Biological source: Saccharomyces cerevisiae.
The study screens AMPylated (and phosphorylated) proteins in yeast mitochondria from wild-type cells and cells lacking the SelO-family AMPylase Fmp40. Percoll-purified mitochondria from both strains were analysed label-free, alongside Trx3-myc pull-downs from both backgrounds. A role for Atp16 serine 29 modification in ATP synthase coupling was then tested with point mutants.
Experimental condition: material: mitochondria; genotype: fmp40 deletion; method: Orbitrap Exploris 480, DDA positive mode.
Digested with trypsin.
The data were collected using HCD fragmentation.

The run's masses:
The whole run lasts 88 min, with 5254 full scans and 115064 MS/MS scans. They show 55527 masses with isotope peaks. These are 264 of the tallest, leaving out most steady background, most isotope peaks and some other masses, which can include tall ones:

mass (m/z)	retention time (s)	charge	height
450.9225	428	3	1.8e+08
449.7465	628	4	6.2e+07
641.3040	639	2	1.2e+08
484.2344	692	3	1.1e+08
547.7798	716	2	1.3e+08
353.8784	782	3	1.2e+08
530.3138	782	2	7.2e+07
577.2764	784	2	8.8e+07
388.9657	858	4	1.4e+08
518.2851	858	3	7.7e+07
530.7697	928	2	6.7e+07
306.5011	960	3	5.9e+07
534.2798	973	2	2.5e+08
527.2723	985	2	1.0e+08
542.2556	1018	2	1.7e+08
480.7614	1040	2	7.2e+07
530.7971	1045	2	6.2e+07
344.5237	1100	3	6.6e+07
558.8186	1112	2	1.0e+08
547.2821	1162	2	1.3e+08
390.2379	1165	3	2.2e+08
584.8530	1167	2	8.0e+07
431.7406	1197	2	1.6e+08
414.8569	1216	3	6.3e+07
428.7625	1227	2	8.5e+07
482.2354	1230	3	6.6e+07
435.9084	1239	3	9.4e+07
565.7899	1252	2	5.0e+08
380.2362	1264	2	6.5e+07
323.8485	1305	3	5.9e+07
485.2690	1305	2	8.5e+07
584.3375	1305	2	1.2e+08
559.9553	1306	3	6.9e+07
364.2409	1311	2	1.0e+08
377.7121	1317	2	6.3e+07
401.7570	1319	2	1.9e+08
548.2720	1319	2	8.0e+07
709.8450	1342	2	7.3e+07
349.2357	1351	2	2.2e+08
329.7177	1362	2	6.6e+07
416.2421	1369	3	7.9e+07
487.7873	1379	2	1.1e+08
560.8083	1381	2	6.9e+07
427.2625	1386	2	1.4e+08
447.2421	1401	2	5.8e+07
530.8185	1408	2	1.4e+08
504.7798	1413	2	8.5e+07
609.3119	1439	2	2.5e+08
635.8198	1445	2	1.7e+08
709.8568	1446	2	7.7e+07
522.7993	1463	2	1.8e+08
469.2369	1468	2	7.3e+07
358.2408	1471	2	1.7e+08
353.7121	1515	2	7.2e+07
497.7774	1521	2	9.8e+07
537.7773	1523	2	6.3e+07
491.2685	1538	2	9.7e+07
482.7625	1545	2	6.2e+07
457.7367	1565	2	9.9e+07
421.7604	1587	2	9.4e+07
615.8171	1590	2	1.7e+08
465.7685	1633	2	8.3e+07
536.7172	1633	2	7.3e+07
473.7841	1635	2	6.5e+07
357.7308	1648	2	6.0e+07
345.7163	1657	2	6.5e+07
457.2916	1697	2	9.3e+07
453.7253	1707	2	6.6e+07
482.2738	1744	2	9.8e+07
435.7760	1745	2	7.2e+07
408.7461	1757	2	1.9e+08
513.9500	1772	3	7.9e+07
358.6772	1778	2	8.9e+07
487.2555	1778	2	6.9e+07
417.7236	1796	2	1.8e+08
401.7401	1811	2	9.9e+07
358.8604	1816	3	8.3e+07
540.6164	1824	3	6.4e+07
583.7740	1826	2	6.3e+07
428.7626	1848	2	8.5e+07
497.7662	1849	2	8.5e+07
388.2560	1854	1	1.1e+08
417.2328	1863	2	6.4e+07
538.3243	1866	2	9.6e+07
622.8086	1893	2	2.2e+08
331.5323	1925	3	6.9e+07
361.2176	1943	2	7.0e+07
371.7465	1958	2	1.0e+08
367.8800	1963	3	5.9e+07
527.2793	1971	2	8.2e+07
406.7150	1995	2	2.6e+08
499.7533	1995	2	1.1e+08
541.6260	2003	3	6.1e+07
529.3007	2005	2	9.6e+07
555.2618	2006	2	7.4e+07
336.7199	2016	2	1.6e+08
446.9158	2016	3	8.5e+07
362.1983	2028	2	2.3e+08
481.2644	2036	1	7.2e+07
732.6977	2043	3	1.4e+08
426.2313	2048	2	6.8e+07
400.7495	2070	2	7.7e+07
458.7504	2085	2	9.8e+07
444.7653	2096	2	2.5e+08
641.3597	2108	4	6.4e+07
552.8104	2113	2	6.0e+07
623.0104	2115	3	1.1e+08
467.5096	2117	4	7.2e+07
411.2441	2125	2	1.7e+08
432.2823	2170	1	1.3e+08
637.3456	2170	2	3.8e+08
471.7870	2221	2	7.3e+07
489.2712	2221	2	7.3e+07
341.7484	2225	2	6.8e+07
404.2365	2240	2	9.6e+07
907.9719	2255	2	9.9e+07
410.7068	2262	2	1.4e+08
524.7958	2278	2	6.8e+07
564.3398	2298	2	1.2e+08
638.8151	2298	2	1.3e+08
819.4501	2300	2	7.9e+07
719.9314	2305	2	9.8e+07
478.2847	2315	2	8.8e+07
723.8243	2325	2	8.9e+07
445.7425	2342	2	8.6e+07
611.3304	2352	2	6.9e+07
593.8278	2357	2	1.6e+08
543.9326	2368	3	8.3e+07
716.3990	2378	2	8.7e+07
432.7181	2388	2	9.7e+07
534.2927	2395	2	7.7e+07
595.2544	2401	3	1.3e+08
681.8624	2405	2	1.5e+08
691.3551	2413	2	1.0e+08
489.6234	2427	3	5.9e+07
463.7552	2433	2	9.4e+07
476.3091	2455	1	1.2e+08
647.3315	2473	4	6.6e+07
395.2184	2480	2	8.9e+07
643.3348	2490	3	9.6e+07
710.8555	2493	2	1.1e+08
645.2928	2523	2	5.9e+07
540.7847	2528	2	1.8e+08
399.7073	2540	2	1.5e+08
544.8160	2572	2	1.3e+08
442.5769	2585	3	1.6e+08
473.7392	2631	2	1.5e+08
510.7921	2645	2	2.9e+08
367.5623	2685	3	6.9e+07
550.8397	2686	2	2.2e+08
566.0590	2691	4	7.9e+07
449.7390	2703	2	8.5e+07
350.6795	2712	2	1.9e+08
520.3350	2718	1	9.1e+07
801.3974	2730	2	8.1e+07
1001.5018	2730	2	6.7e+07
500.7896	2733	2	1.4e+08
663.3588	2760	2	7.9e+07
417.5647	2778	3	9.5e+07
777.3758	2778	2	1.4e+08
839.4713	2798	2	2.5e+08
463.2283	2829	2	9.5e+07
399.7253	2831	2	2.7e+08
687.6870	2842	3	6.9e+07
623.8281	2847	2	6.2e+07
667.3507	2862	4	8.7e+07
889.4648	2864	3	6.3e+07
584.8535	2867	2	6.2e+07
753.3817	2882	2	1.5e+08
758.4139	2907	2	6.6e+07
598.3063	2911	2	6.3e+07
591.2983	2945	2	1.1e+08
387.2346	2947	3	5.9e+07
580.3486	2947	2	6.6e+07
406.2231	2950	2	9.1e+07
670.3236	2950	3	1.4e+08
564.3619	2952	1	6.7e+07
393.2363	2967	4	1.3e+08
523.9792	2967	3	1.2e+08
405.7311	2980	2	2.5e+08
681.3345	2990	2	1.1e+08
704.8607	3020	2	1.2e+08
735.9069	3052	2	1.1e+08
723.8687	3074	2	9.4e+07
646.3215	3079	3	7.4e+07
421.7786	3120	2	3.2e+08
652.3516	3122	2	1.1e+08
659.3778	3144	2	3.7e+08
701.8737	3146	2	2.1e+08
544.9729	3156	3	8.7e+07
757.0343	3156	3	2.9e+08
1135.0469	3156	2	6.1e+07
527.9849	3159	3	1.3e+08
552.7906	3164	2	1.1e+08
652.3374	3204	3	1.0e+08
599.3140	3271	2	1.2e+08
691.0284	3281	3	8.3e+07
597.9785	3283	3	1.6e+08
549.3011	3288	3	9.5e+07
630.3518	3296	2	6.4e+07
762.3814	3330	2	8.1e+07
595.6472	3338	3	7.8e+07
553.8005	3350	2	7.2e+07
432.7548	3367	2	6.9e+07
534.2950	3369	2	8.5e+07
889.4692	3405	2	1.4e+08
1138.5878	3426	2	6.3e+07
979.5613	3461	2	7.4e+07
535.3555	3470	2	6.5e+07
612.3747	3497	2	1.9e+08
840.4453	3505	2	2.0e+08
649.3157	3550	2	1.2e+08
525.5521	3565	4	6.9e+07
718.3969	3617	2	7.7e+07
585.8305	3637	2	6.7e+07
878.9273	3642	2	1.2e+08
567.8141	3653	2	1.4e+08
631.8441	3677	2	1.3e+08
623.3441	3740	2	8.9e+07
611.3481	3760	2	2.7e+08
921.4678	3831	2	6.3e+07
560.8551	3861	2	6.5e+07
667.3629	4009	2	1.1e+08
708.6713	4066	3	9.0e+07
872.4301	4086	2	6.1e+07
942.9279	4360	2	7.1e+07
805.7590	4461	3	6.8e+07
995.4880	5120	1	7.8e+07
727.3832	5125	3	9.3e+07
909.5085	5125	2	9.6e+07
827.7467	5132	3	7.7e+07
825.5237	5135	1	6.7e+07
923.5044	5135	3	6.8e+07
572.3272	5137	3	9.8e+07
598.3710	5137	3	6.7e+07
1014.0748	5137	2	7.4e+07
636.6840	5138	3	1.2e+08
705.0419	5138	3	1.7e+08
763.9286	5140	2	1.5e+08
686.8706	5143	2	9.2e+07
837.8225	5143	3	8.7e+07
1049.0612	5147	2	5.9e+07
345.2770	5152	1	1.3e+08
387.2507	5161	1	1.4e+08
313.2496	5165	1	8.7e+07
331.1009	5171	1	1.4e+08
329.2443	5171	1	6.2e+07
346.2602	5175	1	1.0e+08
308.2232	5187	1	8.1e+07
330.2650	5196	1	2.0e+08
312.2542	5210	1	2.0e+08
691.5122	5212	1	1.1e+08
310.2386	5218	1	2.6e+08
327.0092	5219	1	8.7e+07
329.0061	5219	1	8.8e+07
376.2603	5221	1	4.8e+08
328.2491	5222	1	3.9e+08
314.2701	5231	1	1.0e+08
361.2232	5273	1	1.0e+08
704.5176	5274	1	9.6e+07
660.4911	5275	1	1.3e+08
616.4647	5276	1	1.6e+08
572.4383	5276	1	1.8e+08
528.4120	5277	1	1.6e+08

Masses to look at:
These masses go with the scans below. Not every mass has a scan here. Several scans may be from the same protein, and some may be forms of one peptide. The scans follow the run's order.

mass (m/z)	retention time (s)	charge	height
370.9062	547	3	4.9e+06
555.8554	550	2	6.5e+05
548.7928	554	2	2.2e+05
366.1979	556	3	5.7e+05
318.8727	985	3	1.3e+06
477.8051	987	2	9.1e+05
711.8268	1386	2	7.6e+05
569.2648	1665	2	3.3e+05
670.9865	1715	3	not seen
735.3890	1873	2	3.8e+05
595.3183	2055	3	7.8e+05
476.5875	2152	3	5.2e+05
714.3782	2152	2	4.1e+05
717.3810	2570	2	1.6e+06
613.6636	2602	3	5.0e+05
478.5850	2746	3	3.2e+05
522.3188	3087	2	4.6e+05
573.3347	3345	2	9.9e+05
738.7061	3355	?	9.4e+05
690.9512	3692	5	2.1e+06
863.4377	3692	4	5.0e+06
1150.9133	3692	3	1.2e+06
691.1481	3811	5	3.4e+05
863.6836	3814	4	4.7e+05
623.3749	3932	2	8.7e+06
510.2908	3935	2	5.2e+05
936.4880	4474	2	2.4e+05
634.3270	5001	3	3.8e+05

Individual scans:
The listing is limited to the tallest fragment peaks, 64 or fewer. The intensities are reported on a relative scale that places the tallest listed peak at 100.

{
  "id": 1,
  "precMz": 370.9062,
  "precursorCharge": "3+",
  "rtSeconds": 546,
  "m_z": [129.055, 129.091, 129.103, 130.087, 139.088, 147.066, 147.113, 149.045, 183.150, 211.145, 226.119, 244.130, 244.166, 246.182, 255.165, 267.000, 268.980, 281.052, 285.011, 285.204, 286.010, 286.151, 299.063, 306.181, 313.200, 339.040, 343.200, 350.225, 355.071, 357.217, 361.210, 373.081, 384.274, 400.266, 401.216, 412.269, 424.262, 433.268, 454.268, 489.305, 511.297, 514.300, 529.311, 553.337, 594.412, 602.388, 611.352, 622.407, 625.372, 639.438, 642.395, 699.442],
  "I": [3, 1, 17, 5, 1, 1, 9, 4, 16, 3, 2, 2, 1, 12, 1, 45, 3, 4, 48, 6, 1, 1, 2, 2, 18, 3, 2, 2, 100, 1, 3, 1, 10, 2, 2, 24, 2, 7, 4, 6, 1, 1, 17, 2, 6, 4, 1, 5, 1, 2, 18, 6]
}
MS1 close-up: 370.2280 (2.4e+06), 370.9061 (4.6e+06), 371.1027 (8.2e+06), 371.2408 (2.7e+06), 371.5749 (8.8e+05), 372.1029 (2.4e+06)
Ions assigned:
  147.113 y1
  246.182 y2
  361.210 y3
  489.305 y4
  602.388 y5
  699.442 y6
  350.225 y6 2+
  313.200 b3
  412.269 b4
  255.165 b5 2+
  622.407 b6
  433.268 b8 2+
  129.103 y1-H2O
  130.087 y1-NH3
  343.200 y3-H2O
  424.262 b8-H2O 2+
  285.204 a3
  384.274 a4
  594.412 a6
  357.217 internal-IKD
  454.268 internal-PIKD
  553.337 internal-PIKDV
Matches:
* RGVVPIKDVK | 0.99

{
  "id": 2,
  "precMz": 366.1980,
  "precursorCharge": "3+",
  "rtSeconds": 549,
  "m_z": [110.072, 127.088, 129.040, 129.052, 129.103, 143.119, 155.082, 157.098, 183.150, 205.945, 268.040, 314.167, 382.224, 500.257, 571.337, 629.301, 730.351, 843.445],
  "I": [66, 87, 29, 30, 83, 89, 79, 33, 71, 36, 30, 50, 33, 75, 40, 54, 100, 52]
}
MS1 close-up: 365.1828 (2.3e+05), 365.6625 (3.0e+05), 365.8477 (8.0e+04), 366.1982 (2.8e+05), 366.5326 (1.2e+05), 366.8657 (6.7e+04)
Ions assigned:
  500.257 y4
  629.301 y5
  730.351 y6
  843.445 y7
  314.167 y8 3+
  157.098 b2
  129.103 a2
  127.088 internal-GP-CO
  155.082 internal-GP
  110.072 imm H
Matches:
* VGPLTETSHR | 0.99

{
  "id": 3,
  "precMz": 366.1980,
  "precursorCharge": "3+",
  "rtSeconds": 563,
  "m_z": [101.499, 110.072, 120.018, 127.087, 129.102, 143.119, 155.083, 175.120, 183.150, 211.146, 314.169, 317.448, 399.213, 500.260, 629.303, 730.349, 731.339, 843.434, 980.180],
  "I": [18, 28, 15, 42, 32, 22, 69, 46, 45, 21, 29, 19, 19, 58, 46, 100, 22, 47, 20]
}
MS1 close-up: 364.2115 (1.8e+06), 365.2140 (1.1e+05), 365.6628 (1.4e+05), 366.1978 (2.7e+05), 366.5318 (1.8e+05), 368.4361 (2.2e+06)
Same precursor as scan 2 and at about the same time. Recurring here: scan 2's y4, y5, y6, y7 and y8 3+.
Ions assigned:
  175.120 y1
  399.213 y3
  500.260 y4
  629.303 y5
  730.349 y6
  843.434 y7
  314.169 y8 3+
  129.102 a2
  127.087 internal-GP-CO
  155.083 internal-GP
  183.150 internal-PL-CO
  211.146 internal-PL
  110.072 imm H
Matches:
* VGPLTETSHR | 0.99

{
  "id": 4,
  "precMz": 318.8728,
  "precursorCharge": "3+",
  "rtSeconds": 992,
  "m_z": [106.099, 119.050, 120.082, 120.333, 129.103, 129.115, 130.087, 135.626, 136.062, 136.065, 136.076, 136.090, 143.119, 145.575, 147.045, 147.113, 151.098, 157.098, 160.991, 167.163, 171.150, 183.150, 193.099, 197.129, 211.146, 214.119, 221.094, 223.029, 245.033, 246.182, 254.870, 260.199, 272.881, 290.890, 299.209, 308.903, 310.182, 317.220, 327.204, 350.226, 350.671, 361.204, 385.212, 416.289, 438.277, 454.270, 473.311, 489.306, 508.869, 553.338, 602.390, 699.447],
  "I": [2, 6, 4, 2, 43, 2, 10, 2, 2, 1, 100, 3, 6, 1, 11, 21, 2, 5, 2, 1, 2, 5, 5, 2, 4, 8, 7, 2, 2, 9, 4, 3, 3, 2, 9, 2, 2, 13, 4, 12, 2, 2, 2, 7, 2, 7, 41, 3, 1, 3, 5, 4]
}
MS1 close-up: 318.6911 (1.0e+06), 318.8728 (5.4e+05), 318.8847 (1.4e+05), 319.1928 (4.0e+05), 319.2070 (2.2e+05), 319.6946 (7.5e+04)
Compared with scan 1, this peptide measures about 156.10 Da lighter. Shared peaks include that scan's y1, y2, y4, y5, y6 and y6 2+. Moved by the same mass: that scan's b3 to 157.098 (b2 here).
Ions assigned:
  147.113 y1
  246.182 y2
  489.306 y4
  602.390 y5
  699.447 y6
  350.226 y6 2+
  157.098 b2
  130.087 y1-NH3
  129.103 a2
  454.270 internal-PIKD
  553.338 internal-PIKDV
Matches:
* GVVPIKDVK | 0.99

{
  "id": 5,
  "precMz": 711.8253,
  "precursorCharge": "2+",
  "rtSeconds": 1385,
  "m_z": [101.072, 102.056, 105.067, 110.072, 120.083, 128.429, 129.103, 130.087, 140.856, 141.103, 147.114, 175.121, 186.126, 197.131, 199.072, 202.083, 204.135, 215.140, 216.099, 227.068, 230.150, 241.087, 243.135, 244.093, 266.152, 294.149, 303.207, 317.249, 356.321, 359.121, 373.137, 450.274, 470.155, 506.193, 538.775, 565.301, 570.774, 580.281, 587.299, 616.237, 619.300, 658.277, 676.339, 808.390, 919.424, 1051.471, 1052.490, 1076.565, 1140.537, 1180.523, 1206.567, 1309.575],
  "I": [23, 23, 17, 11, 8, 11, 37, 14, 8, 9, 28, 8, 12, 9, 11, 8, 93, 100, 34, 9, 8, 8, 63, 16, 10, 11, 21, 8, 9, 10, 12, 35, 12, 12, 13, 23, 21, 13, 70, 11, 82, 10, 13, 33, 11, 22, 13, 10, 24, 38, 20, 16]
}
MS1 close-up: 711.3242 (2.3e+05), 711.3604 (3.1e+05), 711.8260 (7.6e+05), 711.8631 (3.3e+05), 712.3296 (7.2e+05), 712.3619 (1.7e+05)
Ions assigned:
  147.114 y1
  204.135 y2
  303.207 y3
  450.274 y4
  565.301 y5
  808.390 y7
  1051.471 y9
  1180.523 y10
  1309.575 y11
  243.135 b2
  129.103 y1-H2O
  130.087 y1-NH3
  186.126 y2-H2O
  676.339 y6-NH3
  919.424 y8-NH3
  215.140 a2
  216.099 internal-DQ-CO
  244.093 internal-DQ
  359.121 internal-DQD
  373.137 internal-EDQ
  506.193 internal-DQDF
  101.072 imm Q
  102.056 imm E
  120.083 imm F
Matches:
* IEEDQDQDFVGK | 0.99

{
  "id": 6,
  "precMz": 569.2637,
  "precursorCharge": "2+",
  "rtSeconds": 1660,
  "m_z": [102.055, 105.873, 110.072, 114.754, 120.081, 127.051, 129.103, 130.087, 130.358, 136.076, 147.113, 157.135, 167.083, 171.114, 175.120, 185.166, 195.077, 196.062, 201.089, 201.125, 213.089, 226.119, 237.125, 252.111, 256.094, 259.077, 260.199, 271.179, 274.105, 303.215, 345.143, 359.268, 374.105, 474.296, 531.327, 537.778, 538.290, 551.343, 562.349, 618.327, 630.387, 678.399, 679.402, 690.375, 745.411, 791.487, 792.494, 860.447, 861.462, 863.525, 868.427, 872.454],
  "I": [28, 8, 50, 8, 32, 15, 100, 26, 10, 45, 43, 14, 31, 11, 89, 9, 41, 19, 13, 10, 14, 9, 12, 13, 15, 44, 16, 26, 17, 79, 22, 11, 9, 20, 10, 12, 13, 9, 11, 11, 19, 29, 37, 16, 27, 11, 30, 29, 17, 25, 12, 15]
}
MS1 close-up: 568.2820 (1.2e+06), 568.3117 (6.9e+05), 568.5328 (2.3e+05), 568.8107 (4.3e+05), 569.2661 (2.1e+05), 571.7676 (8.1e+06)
Ions assigned:
  147.113 y1
  260.199 y2
  359.268 y3
  474.296 y4
  630.387 y6
  745.411 y7
  860.447 y8
  129.103 y1-H2O
  130.087 y1-NH3
  213.089 b2-CH4SO
  259.077 b2-H2O
  374.105 b3-H2O
  102.055 a1
Matches:
* EM(ox)DDGVDVLK via the M+1 peak | 0.99

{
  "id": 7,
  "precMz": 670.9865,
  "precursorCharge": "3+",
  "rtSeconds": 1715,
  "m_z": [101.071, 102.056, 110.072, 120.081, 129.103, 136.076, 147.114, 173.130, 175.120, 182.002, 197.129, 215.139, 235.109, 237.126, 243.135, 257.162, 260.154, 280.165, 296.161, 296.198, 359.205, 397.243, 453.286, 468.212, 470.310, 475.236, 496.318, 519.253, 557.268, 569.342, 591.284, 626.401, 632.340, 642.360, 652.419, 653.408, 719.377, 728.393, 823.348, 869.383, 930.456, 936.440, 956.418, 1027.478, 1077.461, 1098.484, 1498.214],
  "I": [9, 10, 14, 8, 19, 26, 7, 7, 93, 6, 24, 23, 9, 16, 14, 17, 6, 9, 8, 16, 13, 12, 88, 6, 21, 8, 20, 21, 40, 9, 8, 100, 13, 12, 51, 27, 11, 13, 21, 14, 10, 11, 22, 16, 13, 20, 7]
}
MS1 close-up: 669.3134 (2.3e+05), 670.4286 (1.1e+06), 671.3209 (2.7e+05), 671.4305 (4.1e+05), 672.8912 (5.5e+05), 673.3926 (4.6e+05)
Ions assigned:
  175.120 y1
  519.253 y4
  632.340 y5
  719.377 y6
  823.348 b7
  936.440 b8
  101.071 imm Q
  102.056 imm E
  120.081 imm F
Matches:
* KESSFDELQNNSISQER | 0.90

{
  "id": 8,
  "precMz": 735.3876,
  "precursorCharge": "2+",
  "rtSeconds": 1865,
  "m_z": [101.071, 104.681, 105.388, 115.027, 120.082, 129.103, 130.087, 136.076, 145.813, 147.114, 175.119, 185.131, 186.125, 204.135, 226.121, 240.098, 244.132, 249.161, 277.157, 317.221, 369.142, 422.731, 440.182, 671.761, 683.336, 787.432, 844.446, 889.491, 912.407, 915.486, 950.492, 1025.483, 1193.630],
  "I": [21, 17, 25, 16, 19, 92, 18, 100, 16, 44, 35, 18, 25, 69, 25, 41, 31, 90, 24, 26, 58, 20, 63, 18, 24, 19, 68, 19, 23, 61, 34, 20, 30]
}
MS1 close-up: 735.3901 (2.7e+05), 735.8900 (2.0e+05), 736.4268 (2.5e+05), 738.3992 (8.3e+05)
Ions assigned:
  147.114 y1
  204.135 y2
  317.221 y3
  787.432 y7
  950.492 y8
  1193.630 y10
  277.157 b2
  683.336 b5
  912.407 b7
  1025.483 b8
  129.103 y1-H2O
  130.087 y1-NH3
  186.125 y2-H2O
  249.161 a2
  244.132 internal-DK
  101.071 imm Q
  136.076 imm Y
Matches:
* YIDKYDNIQIGK | 0.99

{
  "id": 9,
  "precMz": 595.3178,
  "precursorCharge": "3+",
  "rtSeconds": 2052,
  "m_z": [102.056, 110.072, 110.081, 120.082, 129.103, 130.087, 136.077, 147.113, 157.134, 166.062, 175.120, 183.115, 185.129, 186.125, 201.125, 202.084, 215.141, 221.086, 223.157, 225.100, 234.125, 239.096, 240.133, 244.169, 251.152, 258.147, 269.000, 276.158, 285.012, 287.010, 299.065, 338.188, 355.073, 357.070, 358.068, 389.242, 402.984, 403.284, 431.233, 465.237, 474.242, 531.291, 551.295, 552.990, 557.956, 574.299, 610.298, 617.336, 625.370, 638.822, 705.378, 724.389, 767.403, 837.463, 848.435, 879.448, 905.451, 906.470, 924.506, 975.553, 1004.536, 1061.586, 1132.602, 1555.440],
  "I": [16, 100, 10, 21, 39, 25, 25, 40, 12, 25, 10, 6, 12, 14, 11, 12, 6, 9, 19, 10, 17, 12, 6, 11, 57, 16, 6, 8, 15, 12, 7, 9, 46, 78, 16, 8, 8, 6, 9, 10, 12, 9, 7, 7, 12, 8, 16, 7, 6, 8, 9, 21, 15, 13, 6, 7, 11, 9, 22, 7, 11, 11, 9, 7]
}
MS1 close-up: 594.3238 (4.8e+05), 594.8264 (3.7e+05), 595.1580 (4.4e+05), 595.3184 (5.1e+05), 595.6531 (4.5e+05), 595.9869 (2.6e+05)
Ions assigned:
  147.113 y1
  276.158 y2
  389.242 y3
  724.389 y6
  837.463 y7
  924.506 y8
  1061.586 y9
  531.291 y9 2+
  1132.602 y10
  617.336 y11 2+
  767.403 y14 2+
  251.152 b2
  338.188 b3
  551.295 b5
  474.242 b9 2+
  574.299 b11 2+
  129.103 y1-H2O
  130.087 y1-NH3
  258.147 y2-H2O
  705.378 b7-H2O
  465.237 b9-H2O 2+
  638.822 b12-H2O 2+
  223.157 a2
  183.115 internal-VT-H2O
  201.125 internal-VT
  202.084 internal-SN
  215.141 internal-TL
  225.100 internal-HS
  102.056 imm E
  110.072 imm H
  120.082 imm F
Matches:
* LHSNVTAHSLSFTLEK | 0.99

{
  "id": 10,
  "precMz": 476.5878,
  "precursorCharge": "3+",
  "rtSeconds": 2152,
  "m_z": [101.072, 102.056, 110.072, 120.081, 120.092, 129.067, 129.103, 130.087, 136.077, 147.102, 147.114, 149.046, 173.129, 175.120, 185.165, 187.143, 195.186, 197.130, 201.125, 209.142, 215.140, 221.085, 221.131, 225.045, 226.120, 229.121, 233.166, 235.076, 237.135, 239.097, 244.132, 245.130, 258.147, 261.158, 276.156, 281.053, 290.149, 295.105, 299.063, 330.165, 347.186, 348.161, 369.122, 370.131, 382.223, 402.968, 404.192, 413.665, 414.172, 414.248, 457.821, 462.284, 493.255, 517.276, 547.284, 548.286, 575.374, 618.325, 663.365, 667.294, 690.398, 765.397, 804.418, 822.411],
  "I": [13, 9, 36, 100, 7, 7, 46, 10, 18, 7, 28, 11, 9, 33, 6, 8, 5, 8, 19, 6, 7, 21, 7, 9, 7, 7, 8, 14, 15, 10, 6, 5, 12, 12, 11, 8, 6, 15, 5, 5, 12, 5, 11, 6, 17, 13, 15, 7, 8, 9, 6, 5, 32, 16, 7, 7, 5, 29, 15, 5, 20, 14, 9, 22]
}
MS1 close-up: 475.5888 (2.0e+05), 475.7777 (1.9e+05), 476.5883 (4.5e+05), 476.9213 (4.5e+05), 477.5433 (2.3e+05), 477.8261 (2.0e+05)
Ions assigned:
  175.120 y1
  290.149 y2
  404.192 y3
  517.276 y4
  618.325 y5
  765.397 y6
  822.411 y7
  237.135 b2
  493.255 b4
  663.365 b6
  804.418 y7-H2O
  347.186 b3-H2O
  209.142 a2
  187.143 internal-TL-CO
  197.130 internal-TL-H2O
  215.140 internal-TL
  101.072 imm Q
  110.072 imm H
  120.081 imm F
Matches:
* HVQQLGFTLNDR | 0.99

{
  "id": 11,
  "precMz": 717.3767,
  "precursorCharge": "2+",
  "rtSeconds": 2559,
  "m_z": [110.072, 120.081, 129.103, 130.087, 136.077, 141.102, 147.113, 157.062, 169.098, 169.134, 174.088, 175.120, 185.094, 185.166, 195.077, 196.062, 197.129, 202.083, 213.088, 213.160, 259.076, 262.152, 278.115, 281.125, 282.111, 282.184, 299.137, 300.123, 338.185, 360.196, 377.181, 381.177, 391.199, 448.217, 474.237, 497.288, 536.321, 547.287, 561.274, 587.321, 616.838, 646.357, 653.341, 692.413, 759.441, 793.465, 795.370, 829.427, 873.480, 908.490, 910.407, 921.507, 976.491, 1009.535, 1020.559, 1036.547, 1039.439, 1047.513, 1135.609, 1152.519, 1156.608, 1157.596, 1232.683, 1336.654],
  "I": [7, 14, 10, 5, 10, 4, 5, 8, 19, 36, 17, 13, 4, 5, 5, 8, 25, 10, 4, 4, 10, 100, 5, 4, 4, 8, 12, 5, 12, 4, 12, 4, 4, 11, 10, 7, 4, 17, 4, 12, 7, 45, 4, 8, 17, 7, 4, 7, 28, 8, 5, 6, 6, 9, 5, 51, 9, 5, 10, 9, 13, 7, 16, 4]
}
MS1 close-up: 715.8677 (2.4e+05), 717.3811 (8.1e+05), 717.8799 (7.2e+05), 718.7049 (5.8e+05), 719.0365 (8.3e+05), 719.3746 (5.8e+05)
Ions assigned:
  175.120 y1
  262.152 y2
  377.181 y3
  448.217 y4
  547.287 y5
  646.357 y6
  759.441 y7
  873.480 y8
  1036.547 y9
  1135.609 y10
  616.838 y11 2+
  202.083 b2
  299.137 b3
  561.274 b5
  281.125 b3-H2O
  282.111 b3-NH3
  381.177 b4-NH3
  174.088 a2
  169.134 internal-PV-CO
  185.094 internal-SP
  185.166 internal-IV-CO
  197.129 internal-PV
  213.160 internal-IV
  278.115 internal-YN
  360.196 internal-PVY
  391.199 internal-YNI
  474.237 internal-PVYN
  587.321 internal-PVYNI
  136.077 imm Y
Matches:
* NSPVYNIVVAN(deam)SR | 0.99

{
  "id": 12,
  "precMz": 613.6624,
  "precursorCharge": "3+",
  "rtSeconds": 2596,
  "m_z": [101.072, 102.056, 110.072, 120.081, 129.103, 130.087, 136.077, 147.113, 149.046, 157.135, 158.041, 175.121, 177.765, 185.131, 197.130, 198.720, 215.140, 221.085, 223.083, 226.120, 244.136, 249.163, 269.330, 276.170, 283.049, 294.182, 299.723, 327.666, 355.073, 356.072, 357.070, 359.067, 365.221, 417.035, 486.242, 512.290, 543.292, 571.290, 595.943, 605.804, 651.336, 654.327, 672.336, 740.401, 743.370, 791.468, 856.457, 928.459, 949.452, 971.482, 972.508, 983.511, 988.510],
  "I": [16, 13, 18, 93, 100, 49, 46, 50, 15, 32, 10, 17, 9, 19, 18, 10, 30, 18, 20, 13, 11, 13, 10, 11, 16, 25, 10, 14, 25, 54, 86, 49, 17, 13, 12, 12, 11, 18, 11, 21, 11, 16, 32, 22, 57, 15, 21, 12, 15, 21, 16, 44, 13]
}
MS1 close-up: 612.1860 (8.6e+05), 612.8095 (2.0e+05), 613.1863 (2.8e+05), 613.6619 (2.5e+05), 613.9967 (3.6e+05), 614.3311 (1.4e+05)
Ions assigned:
  147.113 y1
  294.182 y2
  365.221 y3
  512.290 y4
  740.401 y6
  983.511 y8
  571.290 b5
  672.336 b6
  743.370 b7
  856.457 b8
  971.482 b9
  486.242 b9 2+
  129.103 y1-H2O
  130.087 y1-NH3
  276.170 y2-H2O
  654.327 b6-H2O
  327.666 b6-H2O 2+
  605.804 b11-H2O 2+
  543.292 a5
  157.135 internal-AI-CO
  185.131 internal-AI
  102.056 imm E
  120.081 imm F
Matches:
* SRTPETAIDKEVFAFK | 0.99

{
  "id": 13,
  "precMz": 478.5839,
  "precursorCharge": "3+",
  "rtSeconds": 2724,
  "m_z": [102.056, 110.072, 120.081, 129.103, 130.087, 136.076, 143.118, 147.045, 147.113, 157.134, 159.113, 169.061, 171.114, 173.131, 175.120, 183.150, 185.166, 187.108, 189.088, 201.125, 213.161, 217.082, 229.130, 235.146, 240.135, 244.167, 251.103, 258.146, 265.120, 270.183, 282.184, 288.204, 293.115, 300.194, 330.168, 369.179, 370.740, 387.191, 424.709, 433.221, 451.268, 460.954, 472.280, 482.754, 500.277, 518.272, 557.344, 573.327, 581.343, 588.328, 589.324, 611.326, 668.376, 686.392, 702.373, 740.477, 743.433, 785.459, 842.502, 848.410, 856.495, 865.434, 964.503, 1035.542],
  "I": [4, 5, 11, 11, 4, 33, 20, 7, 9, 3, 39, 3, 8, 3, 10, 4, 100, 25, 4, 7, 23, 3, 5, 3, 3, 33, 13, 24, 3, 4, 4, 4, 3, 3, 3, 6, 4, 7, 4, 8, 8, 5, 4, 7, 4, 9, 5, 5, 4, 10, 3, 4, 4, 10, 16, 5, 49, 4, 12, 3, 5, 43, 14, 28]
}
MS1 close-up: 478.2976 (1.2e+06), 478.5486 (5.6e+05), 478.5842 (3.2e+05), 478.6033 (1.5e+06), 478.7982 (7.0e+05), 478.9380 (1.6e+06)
Ions assigned: -
Matches: no confident match
Several fragments fit a peptide of similar m/z: VLSVAVYNHYLR [z=3] - y1 175.120, b2 213.161, y2 288.204, b3 300.194, y3 451.268, y4 588.328, y5 702.373, y6 865.434, y7 964.503, y8 1035.542

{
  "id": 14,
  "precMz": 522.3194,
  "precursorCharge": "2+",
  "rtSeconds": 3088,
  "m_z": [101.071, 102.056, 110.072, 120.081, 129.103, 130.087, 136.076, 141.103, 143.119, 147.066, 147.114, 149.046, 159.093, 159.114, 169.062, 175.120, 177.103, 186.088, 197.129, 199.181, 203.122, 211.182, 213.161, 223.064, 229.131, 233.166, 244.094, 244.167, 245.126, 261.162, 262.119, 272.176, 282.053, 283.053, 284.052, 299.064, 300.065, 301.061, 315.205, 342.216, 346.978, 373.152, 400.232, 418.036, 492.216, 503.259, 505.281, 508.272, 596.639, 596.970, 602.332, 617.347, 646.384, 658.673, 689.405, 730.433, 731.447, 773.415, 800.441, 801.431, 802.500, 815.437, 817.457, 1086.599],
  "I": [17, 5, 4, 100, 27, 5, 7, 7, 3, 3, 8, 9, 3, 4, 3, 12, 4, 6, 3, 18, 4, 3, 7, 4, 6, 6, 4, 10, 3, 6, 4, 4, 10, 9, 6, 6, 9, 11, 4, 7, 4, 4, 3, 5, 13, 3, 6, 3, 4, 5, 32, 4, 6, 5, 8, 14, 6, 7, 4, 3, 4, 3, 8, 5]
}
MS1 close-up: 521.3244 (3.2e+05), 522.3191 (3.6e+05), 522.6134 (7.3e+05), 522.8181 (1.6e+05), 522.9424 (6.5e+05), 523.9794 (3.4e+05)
Ions assigned:
  147.114 y1
  244.167 y2
  315.205 y3
  689.405 y6
  817.457 y7
  129.103 y1-H2O
  130.087 y1-NH3
  800.441 y7-NH3
  199.181 a2
  101.071 imm Q
  120.081 imm F
Matches:
* LLQNFLAPK | 0.98

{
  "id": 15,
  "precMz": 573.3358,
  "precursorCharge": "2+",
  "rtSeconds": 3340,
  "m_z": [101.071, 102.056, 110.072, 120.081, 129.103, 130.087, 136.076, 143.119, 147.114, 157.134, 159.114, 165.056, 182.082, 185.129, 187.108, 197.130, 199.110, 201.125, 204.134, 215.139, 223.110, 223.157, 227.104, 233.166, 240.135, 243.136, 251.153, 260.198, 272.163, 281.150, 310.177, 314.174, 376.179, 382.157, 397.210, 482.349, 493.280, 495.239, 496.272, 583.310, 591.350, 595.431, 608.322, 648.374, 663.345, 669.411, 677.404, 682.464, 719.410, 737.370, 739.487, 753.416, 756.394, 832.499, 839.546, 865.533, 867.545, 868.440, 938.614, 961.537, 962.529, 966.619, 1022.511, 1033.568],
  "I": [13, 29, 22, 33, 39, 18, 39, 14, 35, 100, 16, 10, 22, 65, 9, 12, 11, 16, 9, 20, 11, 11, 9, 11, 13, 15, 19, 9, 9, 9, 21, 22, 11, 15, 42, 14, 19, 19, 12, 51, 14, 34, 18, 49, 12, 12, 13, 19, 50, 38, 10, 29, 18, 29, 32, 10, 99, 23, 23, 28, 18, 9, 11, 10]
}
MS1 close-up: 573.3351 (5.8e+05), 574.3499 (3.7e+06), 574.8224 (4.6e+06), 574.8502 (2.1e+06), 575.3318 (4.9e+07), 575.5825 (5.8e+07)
Ions assigned:
  147.114 y1
  260.198 y2
  591.350 y5
  648.374 y6
  719.410 y7
  832.499 y8
  961.537 y9
  185.129 b2
  314.174 b3
  129.103 y1-H2O
  130.087 y1-NH3
  157.134 a2
  102.056 imm E
  120.081 imm F
Matches:
* ALELAGPSFIK | 0.99
Further peaks fit a co-eluting peptide: M(ox)PHLIELDGLSVSYK [z=3] - y2 310.177, b3 382.157, y3 397.210, b4 495.239, y5 583.310, b5 608.322, b6 737.370, y7 753.416, y8 868.440

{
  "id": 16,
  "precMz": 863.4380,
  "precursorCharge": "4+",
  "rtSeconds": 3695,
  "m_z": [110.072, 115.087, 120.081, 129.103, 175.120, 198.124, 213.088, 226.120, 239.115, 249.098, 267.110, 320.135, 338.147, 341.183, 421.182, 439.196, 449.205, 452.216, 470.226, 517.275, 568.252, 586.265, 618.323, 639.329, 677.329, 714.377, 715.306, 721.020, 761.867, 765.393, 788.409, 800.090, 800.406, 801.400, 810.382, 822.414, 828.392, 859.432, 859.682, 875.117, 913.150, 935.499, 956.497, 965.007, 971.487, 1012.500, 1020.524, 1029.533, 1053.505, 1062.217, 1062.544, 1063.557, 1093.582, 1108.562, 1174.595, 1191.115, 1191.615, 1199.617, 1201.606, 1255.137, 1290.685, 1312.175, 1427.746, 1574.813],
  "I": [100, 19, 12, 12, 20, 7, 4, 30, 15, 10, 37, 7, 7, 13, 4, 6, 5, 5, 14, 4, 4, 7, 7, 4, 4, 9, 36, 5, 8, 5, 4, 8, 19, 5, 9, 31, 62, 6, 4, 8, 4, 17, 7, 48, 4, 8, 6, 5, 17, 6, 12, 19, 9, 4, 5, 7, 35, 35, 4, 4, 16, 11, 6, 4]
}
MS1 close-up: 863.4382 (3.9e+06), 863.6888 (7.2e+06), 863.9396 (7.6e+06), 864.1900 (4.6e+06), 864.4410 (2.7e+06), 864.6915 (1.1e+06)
Compared with scan 10, the neutral mass is about 2022.98 Da heavier. Recurring here: that scan's y1, y4, y5, y6 and y7.
Ions assigned:
  175.120 y1
  517.275 y4
  618.323 y5
  765.393 y6
  822.414 y7
  935.499 y8
  1063.557 y9
  1191.615 y10
  1290.685 y11
  1427.746 y12
  714.377 y12 2+
  1574.813 y13
  965.007 y17 2+
  1029.533 y18 2+
  1093.582 y19 2+
  1199.617 y21 2+
  1312.175 y23 2+
  875.117 y23 3+
  1062.217 y28 3+
  267.110 b2
  338.147 b3
  439.196 b4
  586.265 b5
  715.306 b6
  828.392 b7
  1053.505 b9
  761.867 b13 2+
  1012.500 b18 2+
  721.020 b19 3+
  1174.595 y10-NH3
  956.497 y17-NH3 2+
  1020.524 y18-H2O 2+
  1255.137 y22-NH3 2+
  249.098 b2-H2O
  320.135 b3-H2O
  421.182 b4-H2O
  568.252 b5-H2O
  239.115 a2
  198.124 internal-PQ-CO
  213.088 internal-PD
  226.120 internal-PQ
  341.183 internal-PDK
  449.205 internal-EATF
  470.226 internal-PDKE
  639.329 internal-PGTVFH
  110.072 imm H
  120.081 imm F
  1062.544 y28 3+ 13C
Matches:
* HEATFELPQPDKEPGTVFHVQQLGFTLNDR | 0.99

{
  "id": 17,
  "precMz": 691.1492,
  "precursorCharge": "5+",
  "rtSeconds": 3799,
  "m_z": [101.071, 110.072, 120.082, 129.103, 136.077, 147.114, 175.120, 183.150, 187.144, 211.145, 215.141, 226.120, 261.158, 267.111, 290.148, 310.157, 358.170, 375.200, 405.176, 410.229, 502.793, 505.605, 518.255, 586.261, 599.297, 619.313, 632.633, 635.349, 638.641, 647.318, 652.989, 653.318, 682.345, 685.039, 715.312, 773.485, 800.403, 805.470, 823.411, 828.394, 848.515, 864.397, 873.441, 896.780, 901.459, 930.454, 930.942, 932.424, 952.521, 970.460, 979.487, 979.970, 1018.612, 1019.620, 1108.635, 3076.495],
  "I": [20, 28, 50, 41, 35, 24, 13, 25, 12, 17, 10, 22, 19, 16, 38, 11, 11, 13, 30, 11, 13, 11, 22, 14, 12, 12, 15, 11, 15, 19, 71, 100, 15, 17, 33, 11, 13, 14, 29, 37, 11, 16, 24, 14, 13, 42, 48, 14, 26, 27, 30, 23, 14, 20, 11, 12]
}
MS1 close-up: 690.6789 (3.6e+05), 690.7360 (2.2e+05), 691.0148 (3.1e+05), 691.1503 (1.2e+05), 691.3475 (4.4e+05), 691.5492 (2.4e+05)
Compared with scan 16, the neutral mass is about 0.99 Da heavier. Recurring here: scan 16's b2, b5, b6, b7 and y1. Shifted by that mass: that scan's y4 to 518.255, y5 to 619.313, y7 to 823.411.
Ions assigned:
  175.120 y1
  290.148 y2
  405.176 y3
  518.255 y4
  619.313 y5
  310.157 y5 2+
  823.411 y7
  800.403 y21 3+
  267.111 b2
  586.261 b5
  715.312 b6
  828.394 b7
  930.454 b17-NH3 2+
  101.071 imm Q
  110.072 imm H
  120.082 imm F
Matches:
* HEATFELPQPDKEPGTVFHVQQLGFTLN(deam)DR | 0.90

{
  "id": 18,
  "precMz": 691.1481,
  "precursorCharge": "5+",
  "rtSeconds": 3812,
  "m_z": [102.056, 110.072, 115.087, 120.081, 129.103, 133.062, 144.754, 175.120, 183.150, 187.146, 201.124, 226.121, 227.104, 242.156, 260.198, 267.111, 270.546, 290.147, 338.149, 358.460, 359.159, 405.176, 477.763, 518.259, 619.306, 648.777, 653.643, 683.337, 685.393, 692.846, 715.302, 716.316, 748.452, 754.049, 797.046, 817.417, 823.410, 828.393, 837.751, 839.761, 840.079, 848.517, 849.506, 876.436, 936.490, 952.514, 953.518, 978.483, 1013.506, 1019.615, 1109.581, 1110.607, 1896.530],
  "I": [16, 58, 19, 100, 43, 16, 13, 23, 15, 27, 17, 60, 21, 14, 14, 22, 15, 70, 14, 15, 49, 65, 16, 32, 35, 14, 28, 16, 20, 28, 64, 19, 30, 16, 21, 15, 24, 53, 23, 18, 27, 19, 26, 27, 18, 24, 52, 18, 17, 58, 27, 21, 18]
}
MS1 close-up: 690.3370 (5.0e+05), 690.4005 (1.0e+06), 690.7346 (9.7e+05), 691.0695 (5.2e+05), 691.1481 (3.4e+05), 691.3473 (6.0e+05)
Same precursor as scan 17 and at about the same time. The peaks in common include scan 17's b6, b7, y1, y2, y3, y4, y5 and y7.
Ions assigned:
  175.120 y1
  290.147 y2
  405.176 y3
  518.259 y4
  619.306 y5
  823.410 y7
  936.490 y8
  267.111 b2
  338.149 b3
  715.302 b6
  828.393 b7
  754.049 b20 3+
  102.056 imm E
  110.072 imm H
  120.081 imm F
Matches:
* HEATFELPQPDKEPGTVFHVQQLGFTLN(deam)DR | 0.90

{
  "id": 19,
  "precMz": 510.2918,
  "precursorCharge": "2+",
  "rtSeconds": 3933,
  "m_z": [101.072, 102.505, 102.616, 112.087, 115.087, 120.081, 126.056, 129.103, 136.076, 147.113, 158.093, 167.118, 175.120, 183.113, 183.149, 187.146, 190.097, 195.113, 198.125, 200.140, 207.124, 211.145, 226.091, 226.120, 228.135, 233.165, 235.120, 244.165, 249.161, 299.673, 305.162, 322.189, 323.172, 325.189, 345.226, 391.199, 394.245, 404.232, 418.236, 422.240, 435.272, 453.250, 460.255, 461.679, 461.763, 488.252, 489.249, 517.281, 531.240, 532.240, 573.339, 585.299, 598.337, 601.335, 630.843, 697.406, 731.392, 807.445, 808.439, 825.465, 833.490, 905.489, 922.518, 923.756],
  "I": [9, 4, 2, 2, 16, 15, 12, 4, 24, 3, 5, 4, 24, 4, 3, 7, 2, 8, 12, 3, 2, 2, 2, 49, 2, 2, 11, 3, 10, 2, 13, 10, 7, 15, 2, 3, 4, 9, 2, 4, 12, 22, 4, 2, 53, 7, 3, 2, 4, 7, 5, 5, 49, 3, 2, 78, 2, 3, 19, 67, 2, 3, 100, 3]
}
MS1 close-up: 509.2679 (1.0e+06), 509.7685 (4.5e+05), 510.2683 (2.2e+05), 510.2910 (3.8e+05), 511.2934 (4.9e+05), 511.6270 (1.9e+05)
Ions assigned:
  175.120 y1
  322.189 y2
  435.272 y3
  598.337 y4
  299.673 y4 2+
  697.406 y5
  825.465 y6
  922.518 y7
  461.763 y7 2+
  195.113 b2
  323.172 b3
  422.240 b4
  585.299 b5
  158.093 y1-NH3
  808.439 y6-NH3
  905.489 y7-NH3
  453.250 y7-NH3 2+
  305.162 b3-H2O
  404.232 b4-H2O
  167.118 a2
  394.245 a4
  198.125 internal-PQ-CO
  200.140 internal-QV-CO
  226.120 internal-PQ
  228.135 internal-QV
  325.189 internal-PQV
  391.199 internal-QVY
  488.252 internal-PQVY
  601.335 internal-PQVYI
  101.072 imm Q
  112.087 imm R-NH3
  120.081 imm F
  136.076 imm Y
Matches:
* PPQVYIFR | 0.99

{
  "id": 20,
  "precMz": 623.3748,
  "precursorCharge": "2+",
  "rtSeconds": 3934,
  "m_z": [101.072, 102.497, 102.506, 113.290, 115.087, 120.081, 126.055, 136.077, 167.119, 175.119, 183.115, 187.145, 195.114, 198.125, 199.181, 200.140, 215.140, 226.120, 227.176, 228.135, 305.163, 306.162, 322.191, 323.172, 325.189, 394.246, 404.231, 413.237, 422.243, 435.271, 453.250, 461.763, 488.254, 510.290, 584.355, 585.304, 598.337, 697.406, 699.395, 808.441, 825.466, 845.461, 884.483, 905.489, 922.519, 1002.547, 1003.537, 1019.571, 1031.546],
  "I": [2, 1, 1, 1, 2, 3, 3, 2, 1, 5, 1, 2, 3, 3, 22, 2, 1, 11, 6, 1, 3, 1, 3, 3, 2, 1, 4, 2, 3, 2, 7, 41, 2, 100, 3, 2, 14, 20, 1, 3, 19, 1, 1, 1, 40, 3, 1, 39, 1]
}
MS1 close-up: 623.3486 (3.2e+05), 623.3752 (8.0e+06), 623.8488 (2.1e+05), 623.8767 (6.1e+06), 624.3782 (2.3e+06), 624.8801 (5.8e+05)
Against scan 19, this peptide measures about 226.17 Da heavier. Recurring here: that scan's y1, y2, y3, y4, y5, y6, y7 and y7 2+.
Ions assigned:
  175.119 y1
  322.191 y2
  435.271 y3
  598.337 y4
  697.406 y5
  825.466 y6
  413.237 y6 2+
  922.519 y7
  461.763 y7 2+
  1019.571 y8
  510.290 y8 2+
  227.176 b2
  305.163 y2-NH3
  808.441 y6-NH3
  905.489 y7-NH3
  453.250 y7-NH3 2+
  1002.547 y8-NH3
  199.181 a2
  167.119 internal-PP-CO
  195.114 internal-PP
  198.125 internal-PQ-CO
  200.140 internal-QV-CO
  226.120 internal-PQ
  228.135 internal-QV
  323.172 internal-PPQ
  325.189 internal-PQV
  422.243 internal-PPQV
  488.254 internal-PQVY
  585.304 internal-PPQVY
  101.072 imm Q
  120.081 imm F
  136.077 imm Y
Matches:
* IIPPQVYIFR | 0.99

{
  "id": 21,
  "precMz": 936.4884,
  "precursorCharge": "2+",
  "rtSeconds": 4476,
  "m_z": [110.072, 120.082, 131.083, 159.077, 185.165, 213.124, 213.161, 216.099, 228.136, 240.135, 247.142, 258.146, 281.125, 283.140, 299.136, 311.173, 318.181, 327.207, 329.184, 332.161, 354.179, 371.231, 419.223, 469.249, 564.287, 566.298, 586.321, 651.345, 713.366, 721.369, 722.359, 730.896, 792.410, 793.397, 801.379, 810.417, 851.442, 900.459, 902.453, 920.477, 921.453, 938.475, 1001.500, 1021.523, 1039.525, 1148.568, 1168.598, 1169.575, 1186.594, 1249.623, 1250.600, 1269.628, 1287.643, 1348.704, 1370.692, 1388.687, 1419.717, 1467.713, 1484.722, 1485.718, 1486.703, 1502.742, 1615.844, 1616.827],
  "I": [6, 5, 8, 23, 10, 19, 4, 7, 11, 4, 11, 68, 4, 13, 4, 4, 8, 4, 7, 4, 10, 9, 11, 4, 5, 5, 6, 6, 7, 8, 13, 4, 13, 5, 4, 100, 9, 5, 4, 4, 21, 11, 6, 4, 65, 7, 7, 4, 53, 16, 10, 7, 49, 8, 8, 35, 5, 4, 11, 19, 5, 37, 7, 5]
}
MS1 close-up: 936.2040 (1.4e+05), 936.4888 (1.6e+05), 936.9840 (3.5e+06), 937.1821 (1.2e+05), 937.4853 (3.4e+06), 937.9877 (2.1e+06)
Ions assigned: -
Matches: unassigned

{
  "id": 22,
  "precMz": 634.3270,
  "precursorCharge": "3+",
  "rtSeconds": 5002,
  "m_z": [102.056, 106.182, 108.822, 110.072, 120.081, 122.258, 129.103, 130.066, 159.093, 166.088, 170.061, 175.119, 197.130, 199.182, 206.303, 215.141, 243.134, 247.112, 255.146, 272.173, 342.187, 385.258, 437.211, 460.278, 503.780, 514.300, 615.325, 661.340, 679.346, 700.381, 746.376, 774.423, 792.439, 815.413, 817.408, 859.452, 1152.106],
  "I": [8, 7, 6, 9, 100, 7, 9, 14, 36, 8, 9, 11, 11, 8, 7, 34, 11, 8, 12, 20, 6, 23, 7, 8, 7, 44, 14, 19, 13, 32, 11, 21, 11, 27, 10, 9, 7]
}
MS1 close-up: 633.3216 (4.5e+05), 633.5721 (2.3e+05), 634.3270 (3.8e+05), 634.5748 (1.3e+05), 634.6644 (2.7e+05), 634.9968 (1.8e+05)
Ions assigned:
  175.119 y1
  272.173 y2
  385.258 y3
  514.300 y4
  700.381 y5
  815.413 y6
  243.134 b2
  679.346 b6
  255.146 y2-NH3
  661.340 b6-H2O
  774.423 b7-H2O
  102.056 a1
  215.141 a2
  110.072 imm H
  120.081 imm F
  159.093 imm W
Matches:
* EILGHEIFFDWELPR | 0.99

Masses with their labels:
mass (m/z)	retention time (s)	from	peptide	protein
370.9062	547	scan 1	RGVVPIKDVK	MRPS16
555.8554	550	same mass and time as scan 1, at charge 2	RGVVPIKDVK	MRPS16
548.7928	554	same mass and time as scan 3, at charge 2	VGPLTETSHR	ICL1
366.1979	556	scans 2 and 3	VGPLTETSHR	ICL1
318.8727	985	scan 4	GVVPIKDVK	MRPS16
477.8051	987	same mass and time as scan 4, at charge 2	GVVPIKDVK	MRPS16
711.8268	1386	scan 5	IEEDQDQDFVGK	YPL109C
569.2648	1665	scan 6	EM(ox)DDGVDVLK via the M+1 peak	ICL1
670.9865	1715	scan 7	KESSFDELQNNSISQER	PIF1
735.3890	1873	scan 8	YIDKYDNIQIGK	YPL109C
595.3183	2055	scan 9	LHSNVTAHSLSFTLEK	YPL109C
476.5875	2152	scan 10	HVQQLGFTLNDR	MGE1
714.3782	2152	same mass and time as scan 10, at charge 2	HVQQLGFTLNDR	MGE1
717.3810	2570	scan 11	NSPVYNIVVAN(deam)SR	MRPS16
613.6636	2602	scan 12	SRTPETAIDKEVFAFK	YPL109C
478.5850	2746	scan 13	not assigned	-
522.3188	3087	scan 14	LLQNFLAPK	PIF1
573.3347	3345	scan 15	ALELAGPSFIK	YPL109C
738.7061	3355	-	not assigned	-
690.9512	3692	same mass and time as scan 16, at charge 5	HEATFELPQPDKEPGTVFHVQQLGFTLNDR	MGE1
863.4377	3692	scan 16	HEATFELPQPDKEPGTVFHVQQLGFTLNDR	MGE1
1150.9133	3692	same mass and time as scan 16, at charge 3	HEATFELPQPDKEPGTVFHVQQLGFTLNDR	MGE1
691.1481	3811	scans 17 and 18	HEATFELPQPDKEPGTVFHVQQLGFTLN(deam)DR	MGE1
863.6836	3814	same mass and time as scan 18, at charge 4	HEATFELPQPDKEPGTVFHVQQLGFTLN(deam)DR	MGE1
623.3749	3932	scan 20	IIPPQVYIFR	MHR1
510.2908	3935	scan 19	PPQVYIFR	MHR1
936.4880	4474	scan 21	not assigned	-
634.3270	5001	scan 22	EILGHEIFFDWELPR	ICL1

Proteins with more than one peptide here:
- Scans 1, 4 and 11: 3 peptides of Small ribosomal subunit protein bS16m (MRPS16, Q02608). These scans cover residues 17-29 and 57-66 of its 121 residues.
- Scans 2, 3, 6 and 22: 3 peptides of Isocitrate lyase (ICL1, P28240). These scans cover residues 346-355, 363-377 and 505-514 of its 557 residues.
- Scans 5, 8, 9, 12 and 15: 5 peptides of ABC1 family protein YPL109C, mitochondrial (YPL109C, Q02981). These scans cover residues 168-178, 201-216, 255-266, 450-461 and 515-530 of its 657 residues.
- Scans 7 and 14: 2 peptides of ATP-dependent DNA helicase PIF1 (PIF1, P07271). These scans cover residues 167-183 and 503-511 of its 859 residues.
- Scans 10, 16, 17 and 18: 2 peptides of GrpE protein homolog, mitochondrial (MGE1, P38523). These scans cover residues 184-213 of its 228 residues.
- Scans 19 and 20: 2 peptides of Large ribosomal subunit protein mL67 (MHR1, Q06630). These scans cover residues 21-30 of its 226 residues.